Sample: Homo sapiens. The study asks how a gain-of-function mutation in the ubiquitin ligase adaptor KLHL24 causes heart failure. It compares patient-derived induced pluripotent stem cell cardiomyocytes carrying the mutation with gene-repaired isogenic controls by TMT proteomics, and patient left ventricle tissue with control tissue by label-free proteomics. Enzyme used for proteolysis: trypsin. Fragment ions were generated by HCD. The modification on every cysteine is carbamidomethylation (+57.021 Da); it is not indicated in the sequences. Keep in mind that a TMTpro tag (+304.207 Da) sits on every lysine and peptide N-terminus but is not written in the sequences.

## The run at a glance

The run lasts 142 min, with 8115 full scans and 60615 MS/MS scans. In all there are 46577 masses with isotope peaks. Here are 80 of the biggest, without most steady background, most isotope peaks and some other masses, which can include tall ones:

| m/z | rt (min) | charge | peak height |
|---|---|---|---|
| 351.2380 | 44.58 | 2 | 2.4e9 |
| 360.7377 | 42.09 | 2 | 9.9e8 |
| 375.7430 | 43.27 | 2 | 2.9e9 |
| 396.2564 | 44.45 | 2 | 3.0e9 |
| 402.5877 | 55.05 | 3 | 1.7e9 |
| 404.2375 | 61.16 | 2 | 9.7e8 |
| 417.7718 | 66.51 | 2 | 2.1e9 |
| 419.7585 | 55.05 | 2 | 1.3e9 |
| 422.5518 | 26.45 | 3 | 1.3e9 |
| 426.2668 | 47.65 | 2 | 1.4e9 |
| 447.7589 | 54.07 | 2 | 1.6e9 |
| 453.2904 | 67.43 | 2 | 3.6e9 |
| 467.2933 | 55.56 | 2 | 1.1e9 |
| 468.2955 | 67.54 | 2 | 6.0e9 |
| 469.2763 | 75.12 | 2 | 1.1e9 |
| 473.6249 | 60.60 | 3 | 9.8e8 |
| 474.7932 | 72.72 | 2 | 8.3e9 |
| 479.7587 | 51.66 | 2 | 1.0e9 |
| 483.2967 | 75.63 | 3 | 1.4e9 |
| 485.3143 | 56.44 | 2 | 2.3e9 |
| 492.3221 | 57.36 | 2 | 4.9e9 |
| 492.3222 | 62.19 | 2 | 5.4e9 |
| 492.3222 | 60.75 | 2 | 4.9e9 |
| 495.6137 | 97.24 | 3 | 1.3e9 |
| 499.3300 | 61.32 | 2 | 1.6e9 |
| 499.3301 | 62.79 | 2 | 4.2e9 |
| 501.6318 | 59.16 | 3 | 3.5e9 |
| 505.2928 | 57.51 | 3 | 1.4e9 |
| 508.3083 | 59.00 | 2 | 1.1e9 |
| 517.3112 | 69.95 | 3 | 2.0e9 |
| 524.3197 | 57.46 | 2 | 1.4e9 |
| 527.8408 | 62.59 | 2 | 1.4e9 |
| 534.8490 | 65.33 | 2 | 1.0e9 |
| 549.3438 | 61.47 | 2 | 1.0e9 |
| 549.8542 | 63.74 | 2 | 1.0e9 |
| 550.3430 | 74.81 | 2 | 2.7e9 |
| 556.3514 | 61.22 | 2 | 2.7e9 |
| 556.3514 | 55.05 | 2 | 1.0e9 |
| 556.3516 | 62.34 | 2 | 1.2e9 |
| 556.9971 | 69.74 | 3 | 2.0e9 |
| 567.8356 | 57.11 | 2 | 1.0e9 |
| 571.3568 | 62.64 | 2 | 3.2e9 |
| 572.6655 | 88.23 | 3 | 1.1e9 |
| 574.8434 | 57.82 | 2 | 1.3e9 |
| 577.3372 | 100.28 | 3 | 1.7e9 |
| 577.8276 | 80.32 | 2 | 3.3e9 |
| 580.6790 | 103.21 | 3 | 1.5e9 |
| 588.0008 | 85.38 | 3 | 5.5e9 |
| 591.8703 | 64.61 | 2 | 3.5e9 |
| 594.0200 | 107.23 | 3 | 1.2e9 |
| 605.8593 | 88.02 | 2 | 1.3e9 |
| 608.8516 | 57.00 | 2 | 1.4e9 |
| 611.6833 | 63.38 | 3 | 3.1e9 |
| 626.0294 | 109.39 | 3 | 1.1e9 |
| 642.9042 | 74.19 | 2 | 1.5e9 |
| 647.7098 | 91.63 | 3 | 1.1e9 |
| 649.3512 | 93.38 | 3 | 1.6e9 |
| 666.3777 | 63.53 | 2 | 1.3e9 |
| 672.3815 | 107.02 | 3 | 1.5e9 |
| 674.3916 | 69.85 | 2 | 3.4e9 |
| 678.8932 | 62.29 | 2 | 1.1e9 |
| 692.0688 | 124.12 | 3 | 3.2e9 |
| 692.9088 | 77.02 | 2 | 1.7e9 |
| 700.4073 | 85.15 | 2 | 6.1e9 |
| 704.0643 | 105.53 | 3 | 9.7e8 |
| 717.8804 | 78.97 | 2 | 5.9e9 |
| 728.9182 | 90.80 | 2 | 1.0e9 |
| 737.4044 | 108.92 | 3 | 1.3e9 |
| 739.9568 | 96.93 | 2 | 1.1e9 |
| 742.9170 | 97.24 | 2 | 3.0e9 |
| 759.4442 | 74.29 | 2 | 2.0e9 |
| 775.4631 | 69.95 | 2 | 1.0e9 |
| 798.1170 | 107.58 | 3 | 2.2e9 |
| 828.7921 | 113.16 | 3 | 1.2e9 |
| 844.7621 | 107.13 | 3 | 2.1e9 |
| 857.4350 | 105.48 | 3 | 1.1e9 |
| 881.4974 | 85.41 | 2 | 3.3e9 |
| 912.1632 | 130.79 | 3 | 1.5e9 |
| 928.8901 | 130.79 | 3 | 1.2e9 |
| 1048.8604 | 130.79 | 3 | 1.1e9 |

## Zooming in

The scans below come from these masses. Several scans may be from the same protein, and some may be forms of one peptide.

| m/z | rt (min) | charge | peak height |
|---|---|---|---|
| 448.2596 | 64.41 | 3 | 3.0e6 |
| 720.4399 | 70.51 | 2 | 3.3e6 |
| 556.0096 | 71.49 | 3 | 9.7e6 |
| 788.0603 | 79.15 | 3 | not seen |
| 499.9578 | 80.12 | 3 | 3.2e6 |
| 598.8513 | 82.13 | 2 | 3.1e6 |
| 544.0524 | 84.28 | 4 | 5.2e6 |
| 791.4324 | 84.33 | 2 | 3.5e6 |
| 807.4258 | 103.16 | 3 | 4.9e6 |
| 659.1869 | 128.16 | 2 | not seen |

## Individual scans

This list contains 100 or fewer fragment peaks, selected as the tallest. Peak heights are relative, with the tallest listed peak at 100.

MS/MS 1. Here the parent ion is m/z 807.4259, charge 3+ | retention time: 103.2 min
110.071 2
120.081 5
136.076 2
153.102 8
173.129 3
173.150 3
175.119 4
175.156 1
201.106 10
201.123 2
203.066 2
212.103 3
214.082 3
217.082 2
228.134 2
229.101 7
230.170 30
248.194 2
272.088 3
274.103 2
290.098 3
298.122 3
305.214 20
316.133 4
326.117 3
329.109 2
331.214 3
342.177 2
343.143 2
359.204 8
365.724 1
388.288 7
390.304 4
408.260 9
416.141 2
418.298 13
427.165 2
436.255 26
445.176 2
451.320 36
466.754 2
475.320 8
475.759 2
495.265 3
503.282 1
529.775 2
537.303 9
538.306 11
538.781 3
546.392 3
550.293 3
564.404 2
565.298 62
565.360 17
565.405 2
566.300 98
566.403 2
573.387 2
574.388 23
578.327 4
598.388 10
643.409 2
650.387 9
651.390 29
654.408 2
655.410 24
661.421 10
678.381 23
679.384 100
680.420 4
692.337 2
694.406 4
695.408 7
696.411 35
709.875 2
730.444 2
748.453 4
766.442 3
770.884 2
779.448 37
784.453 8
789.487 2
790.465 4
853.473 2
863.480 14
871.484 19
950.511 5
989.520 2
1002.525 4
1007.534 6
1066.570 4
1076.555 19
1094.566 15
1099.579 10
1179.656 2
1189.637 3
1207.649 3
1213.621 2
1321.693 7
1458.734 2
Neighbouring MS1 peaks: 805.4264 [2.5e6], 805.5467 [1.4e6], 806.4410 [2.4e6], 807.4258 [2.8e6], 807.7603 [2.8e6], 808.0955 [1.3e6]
Best candidate: IGVSSDSGSINPMSEGFK
Match confidence: 0.99
Alternative assignments: none in contention
Identified fragments: 120.08: F immonium | 272.09: SSD-H2O internal | 274.10: SEG internal | 290.10: SSD internal | 298.12: PMS-H2O internal | 305.21: whole tag | 316.13: PMS internal | 343.14: NPM internal | 390.30: a1 | 418.30: b1 | 445.18: PMSE internal | 451.32: y1 | 475.32: b2 | 546.39: a3 | 550.29: y7(2+) | 574.39: b3 | 598.39: y2 | 643.41: b4-H2O | 655.41: y3 | 661.42: b4 | 730.44: b5-H2O | 748.45: b5 | 766.44: y4-H2O | 770.88: y12-NH3(2+) | 784.45: y4 | 853.47: y5-H2O | 863.48: b6 | 871.48: y5 | 950.51: b7 | 989.52: b8-H2O | 1002.53: y6 | 1007.53: b8 | 1066.57: a9 | 1076.56: b9-H2O | 1094.57: b9 | 1099.58: y7 | 1179.66: a10 | 1189.64: b10-H2O | 1207.65: b10 | 1213.62: y8 | 1321.69: b11

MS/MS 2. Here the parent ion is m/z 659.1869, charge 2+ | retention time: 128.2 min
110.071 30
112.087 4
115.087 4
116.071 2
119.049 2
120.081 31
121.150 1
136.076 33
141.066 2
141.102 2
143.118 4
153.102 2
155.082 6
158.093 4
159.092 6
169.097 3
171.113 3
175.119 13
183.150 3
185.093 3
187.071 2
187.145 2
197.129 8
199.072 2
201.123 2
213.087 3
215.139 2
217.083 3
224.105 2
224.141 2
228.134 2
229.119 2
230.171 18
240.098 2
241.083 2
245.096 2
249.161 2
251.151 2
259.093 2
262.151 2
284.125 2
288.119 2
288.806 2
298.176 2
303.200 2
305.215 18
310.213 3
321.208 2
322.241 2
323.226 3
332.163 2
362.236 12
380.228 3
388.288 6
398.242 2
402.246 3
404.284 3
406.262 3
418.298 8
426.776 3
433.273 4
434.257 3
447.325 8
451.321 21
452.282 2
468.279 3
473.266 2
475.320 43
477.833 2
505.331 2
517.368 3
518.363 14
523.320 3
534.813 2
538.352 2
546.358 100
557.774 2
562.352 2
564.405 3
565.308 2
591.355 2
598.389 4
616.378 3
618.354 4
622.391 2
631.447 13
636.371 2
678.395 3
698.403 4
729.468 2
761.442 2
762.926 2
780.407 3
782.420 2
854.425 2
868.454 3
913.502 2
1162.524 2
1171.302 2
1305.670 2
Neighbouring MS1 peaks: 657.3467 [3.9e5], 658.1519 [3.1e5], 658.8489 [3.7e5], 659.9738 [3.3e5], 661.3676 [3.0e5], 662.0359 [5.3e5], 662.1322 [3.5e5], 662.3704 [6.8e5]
Best candidate: not identified

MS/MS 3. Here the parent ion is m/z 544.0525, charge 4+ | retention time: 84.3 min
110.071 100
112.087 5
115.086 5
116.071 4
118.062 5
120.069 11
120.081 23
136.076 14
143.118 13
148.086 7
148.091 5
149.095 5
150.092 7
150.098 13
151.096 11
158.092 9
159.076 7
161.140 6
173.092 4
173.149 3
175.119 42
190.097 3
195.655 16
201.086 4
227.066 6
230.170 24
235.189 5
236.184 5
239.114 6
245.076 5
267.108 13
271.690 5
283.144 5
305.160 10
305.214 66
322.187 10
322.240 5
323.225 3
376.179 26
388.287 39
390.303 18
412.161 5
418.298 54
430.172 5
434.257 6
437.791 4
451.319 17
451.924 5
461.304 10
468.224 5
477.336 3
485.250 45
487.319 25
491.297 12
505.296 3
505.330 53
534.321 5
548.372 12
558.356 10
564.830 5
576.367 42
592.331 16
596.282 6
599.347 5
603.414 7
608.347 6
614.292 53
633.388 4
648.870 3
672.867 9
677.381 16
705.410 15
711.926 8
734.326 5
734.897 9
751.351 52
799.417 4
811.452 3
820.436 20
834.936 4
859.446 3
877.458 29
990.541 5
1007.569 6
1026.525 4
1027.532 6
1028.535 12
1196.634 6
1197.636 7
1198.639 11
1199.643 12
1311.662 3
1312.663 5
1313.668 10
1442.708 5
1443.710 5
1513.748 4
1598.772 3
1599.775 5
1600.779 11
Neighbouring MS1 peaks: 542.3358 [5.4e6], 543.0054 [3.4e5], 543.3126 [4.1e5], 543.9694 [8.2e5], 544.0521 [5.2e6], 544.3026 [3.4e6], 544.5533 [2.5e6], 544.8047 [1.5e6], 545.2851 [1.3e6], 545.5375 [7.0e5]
Best candidate: ISAEDGLKHEYFR
Match confidence: 0.99
Alternative assignments: none in contention
Identified fragments: 110.07: H immonium | 112.09: R-NH3 immonium | 120.08: F immonium | 136.08: Y immonium | 158.09: y1-NH3 | 159.08: SA internal | 173.09: AE-CO internal | 175.12: y1 | 201.09: AE internal | 227.07: ED-H2O internal | 239.11: HE-CO internal | 245.08: ED internal | 267.11: HE internal | 305.16: y2-NH3 | 305.21: whole tag | 322.19: y2 | 376.18: y5(2+) | 390.30: a1 | 412.16: HEY-H2O internal | 418.30: b1 | 430.17: HEY internal | 451.92: y8(3+) | 468.22: y3-NH3 | 477.34: a2 | 485.25: y3 | 487.32: b2-H2O | 505.33: b2 | 548.37: a3 | 558.36: b3-H2O | 576.37: b3 | 592.33: y6(2+) | 596.28: y4-H2O | 603.41: GLK internal | 614.29: y4 | 648.87: y7(2+) | 677.38: y8(2+) | 705.41: b4 | 711.93: b8(2+) | 734.33: y5-NH3 | 734.90: y9(2+) | 751.35: y5 | 799.42: y10(2+) | 820.44: b5 | 834.94: y11(2+) | 859.45: b6-H2O | 877.46: b6 | 990.54: b7

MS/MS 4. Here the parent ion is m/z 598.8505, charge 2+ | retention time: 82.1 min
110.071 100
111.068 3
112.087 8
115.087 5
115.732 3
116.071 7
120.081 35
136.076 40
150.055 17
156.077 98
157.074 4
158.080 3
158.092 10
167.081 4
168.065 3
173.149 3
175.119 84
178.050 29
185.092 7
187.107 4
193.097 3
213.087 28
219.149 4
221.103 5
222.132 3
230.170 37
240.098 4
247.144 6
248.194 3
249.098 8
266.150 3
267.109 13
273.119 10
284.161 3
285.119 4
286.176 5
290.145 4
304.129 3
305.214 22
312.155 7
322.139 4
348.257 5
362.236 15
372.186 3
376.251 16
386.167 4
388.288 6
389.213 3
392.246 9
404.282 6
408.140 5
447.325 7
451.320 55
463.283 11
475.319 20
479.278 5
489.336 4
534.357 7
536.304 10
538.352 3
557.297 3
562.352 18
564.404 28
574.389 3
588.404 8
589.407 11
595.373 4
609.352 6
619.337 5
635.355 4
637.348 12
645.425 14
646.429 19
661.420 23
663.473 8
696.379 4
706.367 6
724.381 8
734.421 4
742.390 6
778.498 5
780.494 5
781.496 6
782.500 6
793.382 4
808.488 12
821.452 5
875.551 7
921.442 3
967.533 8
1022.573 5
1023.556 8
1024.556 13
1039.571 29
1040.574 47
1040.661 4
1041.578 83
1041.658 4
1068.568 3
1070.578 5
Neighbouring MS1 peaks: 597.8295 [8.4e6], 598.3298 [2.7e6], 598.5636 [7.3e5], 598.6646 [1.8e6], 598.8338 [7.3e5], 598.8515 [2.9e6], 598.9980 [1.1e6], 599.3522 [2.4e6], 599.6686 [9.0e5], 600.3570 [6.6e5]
Best candidate: ASVVFVDR
Match confidence: 0.99
Alternative assignments: none in contention
Identified fragments: 112.09: R-NH3 immonium | 120.08: F immonium | 158.09: y1-NH3 | 175.12: y1 | 273.12: y2-NH3 | 290.15: y2 | 305.21: whole tag | 348.26: a1 | 372.19: y3-NH3 | 376.25: b1 | 389.21: y3 | 463.28: b2 | 534.36: a3 | 562.35: b3 | 635.36: y5 | 661.42: b4 | 734.42: y6 | 780.49: a5 | 808.49: b5 | 821.45: y7

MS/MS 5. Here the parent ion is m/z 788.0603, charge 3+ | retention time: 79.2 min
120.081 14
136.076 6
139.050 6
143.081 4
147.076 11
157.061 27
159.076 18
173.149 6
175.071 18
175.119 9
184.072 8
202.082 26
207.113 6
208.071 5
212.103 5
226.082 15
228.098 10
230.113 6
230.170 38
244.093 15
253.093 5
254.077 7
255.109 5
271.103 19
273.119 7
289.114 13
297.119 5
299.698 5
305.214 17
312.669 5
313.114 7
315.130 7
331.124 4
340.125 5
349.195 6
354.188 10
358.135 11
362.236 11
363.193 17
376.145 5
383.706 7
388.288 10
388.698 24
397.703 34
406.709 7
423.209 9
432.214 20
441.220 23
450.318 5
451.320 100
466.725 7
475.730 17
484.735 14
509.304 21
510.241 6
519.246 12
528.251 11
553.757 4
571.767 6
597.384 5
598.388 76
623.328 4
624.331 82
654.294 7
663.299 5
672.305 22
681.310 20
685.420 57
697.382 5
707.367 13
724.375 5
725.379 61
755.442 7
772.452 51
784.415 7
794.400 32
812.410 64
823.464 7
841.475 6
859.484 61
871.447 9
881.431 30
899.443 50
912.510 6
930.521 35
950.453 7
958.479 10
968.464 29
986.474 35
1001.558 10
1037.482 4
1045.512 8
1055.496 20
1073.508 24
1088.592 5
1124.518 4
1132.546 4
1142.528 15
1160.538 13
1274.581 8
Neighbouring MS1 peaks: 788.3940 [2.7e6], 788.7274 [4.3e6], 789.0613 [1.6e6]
Best candidate: GFDTSSSSSNSAASSSFK
Match confidence: 0.99
Alternative assignments: none in contention
Identified fragments: 120.08: F immonium | 143.08: AA internal | 147.08: SS-CO internal | 157.06: SS-H2O internal | 159.08: SA internal | 175.07: SS internal | 184.07: SN-H2O internal | 202.08: SN internal | 212.10: SAA-H2O internal | 230.11: SAA internal | 255.11: NSA-H2O internal | 271.10: SSN-H2O internal | 273.12: NSA internal | 289.11: SSN internal | 299.70: y2(2+) | 305.21: whole tag | 362.24: b1 | 376.15: SSSN internal | 451.32: y1 | 509.30: b2 | 598.39: y2 | 624.33: b3 | 685.42: y3 | 697.38: a4 | 707.37: b4-H2O | 725.38: b4 | 772.45: y4 | 784.42: a5 | 794.40: b5-H2O | 812.41: b5 | 841.48: y5-H2O | 859.48: y5 | 871.45: a6 | 881.43: b6-H2O | 899.44: b6 | 912.51: y6-H2O | 930.52: y6 | 958.48: a7 | 968.46: b7-H2O | 986.47: b7 | 1001.56: y7 | 1045.51: a8 | 1055.50: b8-H2O | 1073.51: b8 | 1088.59: y8 | 1132.55: a9 | 1142.53: b9-H2O | 1160.54: b9 | 1274.58: b10

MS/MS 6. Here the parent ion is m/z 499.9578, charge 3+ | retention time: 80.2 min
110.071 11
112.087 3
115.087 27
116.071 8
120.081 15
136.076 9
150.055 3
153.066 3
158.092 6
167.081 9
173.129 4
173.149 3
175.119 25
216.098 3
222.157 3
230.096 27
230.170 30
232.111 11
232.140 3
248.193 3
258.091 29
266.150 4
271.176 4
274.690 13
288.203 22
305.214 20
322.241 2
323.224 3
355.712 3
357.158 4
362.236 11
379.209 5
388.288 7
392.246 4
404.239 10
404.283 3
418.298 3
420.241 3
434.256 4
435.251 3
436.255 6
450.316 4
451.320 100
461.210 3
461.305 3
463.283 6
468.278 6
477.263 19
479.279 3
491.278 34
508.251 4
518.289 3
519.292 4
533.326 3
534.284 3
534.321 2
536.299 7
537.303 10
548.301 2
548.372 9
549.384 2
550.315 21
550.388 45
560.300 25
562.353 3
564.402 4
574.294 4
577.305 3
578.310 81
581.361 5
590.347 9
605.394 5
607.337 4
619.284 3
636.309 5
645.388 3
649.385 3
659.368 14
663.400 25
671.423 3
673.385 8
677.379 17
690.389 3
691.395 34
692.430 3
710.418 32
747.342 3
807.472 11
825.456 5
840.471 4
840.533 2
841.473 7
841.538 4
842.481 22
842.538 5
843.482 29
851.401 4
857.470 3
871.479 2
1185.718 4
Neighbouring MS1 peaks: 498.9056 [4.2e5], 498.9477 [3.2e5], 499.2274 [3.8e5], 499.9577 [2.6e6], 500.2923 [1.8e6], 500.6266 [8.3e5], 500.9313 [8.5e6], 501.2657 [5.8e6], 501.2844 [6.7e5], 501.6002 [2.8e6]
Best candidate: GESLPCVK
Match confidence: 0.99
Alternative assignments: none in contention
Identified fragments: 305.21: whole tag | 355.71: y3(2+) | 357.16: PCV internal | 362.24: b1 | 404.24: y4(2+) | 451.32: y1 | 463.28: a2 | 491.28: b2 | 550.32: a3 | 550.39: y2 | 560.30: b3-H2O | 578.31: b3 | 663.40: a4 | 673.39: b4-H2O | 691.40: b4 | 710.42: y3 | 807.47: y4
Probably mixed in: MTISQQEFGR, 3+, precursor 500.93. Ions: 175.12: y1 | 232.14: y2 | 379.21: y3 | 508.25: y4 | 537.30: b2 | 636.31: y5 | 851.40: y7

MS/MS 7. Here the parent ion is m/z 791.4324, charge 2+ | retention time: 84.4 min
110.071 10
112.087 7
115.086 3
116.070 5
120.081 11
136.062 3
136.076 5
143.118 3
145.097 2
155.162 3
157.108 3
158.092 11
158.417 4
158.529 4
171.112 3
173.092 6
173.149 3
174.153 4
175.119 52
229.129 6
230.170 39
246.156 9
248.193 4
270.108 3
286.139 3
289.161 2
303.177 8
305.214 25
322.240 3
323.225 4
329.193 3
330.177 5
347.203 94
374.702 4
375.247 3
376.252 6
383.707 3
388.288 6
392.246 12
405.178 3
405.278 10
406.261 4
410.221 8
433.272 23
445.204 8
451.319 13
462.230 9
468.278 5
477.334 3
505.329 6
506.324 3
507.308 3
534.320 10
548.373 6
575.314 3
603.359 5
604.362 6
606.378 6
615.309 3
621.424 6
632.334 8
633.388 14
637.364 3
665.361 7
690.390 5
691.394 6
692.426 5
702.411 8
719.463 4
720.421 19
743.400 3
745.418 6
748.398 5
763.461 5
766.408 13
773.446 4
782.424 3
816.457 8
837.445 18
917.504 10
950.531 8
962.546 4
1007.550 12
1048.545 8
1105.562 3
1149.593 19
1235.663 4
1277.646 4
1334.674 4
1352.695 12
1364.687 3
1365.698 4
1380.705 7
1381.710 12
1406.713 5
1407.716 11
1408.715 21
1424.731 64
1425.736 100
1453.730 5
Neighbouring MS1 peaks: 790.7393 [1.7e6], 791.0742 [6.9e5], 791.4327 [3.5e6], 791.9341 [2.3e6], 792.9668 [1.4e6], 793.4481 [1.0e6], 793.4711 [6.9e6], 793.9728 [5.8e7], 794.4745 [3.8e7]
Best candidate: QTMTALGIDTAR
Match confidence: 0.99
Alternative assignments: none in contention
Identified fragments: 112.09: R-NH3 immonium | 157.11: y1-H2O | 158.09: y1-NH3 | 175.12: y1 | 229.13: y2-NH3 | 246.16: y2 | 286.14: GID internal | 305.21: whole tag | 329.19: y3-H2O | 330.18: y3-NH3 | 347.20: y3 | 405.18: TMTA internal | 405.28: a1 | 433.27: b1 | 445.20: y4-NH3 | 462.23: y4 | 506.32: a2 | 534.32: b2 | 575.31: y5 | 615.31: y6-NH3 | 632.33: y6 | 637.36: a3 | 665.36: b3 | 745.42: y7 | 748.40: b4-H2O | 766.41: b4 | 782.42: precursor-H2O(2+) | 816.46: y8 | 837.45: b5 | 917.50: y9 | 950.53: b6 | 1007.55: b7 | 1048.55: y10 | 1149.59: y11 | 1235.66: b9

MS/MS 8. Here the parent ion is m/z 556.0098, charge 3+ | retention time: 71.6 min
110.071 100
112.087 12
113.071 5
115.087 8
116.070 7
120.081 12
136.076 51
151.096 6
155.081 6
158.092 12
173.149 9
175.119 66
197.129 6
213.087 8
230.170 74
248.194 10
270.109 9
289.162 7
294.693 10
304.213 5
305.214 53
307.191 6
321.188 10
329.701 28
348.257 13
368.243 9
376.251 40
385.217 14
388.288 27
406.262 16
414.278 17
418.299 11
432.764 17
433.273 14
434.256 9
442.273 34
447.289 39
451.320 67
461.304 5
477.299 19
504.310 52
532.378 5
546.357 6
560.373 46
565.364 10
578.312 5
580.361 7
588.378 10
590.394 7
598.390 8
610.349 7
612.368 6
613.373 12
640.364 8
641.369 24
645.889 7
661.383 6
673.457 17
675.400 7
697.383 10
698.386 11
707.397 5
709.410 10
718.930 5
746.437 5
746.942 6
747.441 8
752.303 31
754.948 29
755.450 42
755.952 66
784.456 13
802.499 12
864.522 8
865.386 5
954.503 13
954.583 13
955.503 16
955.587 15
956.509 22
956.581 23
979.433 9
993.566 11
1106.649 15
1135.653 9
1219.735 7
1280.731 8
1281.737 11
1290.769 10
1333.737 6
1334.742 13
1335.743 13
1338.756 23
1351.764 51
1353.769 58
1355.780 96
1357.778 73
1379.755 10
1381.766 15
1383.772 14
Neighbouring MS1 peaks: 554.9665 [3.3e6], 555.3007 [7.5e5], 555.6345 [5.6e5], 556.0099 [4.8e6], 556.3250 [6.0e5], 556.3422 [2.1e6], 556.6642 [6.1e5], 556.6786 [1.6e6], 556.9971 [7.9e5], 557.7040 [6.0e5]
Best candidate: AAIIEEQKR
Match confidence: 0.99
Alternative assignments: none in contention
Identified fragments: 112.09: R-NH3 immonium | 158.09: y1-NH3 | 175.12: y1 | 304.21: y2(2+) | 305.21: whole tag | 348.26: a1 | 368.24: y3(2+) | 376.25: b1 | 432.76: y4(2+) | 447.29: b2 | 532.38: a3 | 560.37: b3 | 590.39: y2-NH3 | 645.89: y8(2+) | 673.46: b4 | 802.50: b5 | 864.52: y4 | 993.57: y5 | 1106.65: y6 | 1219.74: y7 | 1290.77: y8

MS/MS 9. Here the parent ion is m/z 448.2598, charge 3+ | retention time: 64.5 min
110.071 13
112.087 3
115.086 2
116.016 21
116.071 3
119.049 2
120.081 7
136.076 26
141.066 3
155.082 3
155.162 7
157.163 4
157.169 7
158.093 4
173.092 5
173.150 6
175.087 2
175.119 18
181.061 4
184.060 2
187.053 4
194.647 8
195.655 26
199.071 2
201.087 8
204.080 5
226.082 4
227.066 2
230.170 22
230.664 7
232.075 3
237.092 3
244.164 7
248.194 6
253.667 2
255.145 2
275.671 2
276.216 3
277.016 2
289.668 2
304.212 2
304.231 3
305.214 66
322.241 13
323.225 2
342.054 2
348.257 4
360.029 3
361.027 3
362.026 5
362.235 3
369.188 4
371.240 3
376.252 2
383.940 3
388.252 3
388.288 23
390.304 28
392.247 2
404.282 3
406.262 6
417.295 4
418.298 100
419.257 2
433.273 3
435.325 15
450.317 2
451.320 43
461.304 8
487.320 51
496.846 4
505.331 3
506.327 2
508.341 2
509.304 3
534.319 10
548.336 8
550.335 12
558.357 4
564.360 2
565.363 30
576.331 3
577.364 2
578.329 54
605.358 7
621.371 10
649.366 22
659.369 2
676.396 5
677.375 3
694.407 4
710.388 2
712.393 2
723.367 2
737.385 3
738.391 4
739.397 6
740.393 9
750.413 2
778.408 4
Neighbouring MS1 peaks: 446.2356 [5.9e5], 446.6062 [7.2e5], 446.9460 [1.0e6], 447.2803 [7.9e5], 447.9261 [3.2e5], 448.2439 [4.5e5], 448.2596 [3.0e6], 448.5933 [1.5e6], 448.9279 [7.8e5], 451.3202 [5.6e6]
Best candidate: CLAEGGK
Match confidence: 0.85
Alternative assignments: LCAEGGK - 0.05
These differ by one swap of neighbours.
Identified fragments for the leading candidate: 305.21: whole tag | 451.32: y1 | 508.34: y2 | 548.34: y3-NH3 | 550.34: a2 | 565.36: y3 | 578.33: b2 | 621.37: a3 | 649.37: b3 | 676.40: y4-H2O | 677.38: y4-NH3 | 694.41: y4 | 750.41: a4 | 778.41: b4

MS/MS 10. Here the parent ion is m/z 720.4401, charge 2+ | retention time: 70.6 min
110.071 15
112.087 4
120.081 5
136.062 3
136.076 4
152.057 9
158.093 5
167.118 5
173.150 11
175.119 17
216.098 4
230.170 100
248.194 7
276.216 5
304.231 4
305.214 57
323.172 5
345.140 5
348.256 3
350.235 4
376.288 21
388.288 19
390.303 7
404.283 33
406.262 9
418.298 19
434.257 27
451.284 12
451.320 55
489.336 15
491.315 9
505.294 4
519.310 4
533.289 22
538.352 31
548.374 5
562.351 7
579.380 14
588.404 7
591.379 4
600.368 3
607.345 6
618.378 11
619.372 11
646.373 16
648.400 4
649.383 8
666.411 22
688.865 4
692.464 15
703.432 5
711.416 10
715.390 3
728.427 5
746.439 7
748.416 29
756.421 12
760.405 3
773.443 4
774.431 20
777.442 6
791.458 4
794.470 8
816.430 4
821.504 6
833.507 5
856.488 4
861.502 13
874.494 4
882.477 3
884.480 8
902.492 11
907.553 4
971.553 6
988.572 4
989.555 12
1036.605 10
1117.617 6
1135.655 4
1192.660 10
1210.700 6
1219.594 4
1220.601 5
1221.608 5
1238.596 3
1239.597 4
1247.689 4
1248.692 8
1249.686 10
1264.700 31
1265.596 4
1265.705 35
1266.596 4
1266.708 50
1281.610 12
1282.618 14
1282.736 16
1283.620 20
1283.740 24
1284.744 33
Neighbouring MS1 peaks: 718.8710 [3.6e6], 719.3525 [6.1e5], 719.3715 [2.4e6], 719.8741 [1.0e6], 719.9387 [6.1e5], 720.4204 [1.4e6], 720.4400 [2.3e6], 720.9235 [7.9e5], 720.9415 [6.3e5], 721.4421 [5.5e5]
Best candidate: VSQEIQK
Match confidence: 0.99
Alternative assignments: none in contention
Identified fragments: 305.21: whole tag | 345.14: SQE internal | 376.29: a1 | 404.28: b1 | 451.32: y1 | 491.32: b2 | 562.35: y2-NH3 | 579.38: y2 | 591.38: a3 | 619.37: b3 | 692.46: y3 | 748.42: b4 | 821.50: y4 | 833.51: a5 | 861.50: b5 | 971.55: b6-H2O | 989.56: b6 | 1036.61: y6

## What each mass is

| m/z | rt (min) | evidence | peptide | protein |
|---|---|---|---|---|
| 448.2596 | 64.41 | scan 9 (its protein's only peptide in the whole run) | CLAEGGK | VWF (rests on one peptide) |
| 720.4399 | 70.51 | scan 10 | VSQEIQK | CCDC91 |
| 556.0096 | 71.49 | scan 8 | AAIIEEQKR | CCDC91 |
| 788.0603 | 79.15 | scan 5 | GFDTSSSSSNSAASSSFK | NUP153 |
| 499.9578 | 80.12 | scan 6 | GESLPCVK | ITGA1 |
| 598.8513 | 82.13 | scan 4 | ASVVFVDR | SCFD2 |
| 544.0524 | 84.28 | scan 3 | ISAEDGLKHEYFR | CDK11A (or a close relative) |
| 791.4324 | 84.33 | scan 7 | QTMTALGIDTAR | ITGA1 |
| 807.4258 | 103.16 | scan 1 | IGVSSDSGSINPMSEGFK | NUP153 |
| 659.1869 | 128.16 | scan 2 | unassigned | - |

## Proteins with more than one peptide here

- Scans 1 and 5: 2 peptides of Nuclear pore complex protein Nup153 (NUP153, P49790). These scans cover residues 887-904 and 934-951 of its 1475 residues.
- Scans 6 and 7: 2 peptides of Integrin alpha-1 (ITGA1, P56199). These scans cover residues 87-94 and 247-258 of its 1179 residues.
- Scans 8 and 10: 2 peptides of Coiled-coil domain-containing protein 91 (CCDC91, Q7Z6B0). These scans cover residues 351-357 and 372-380 of its 441 residues.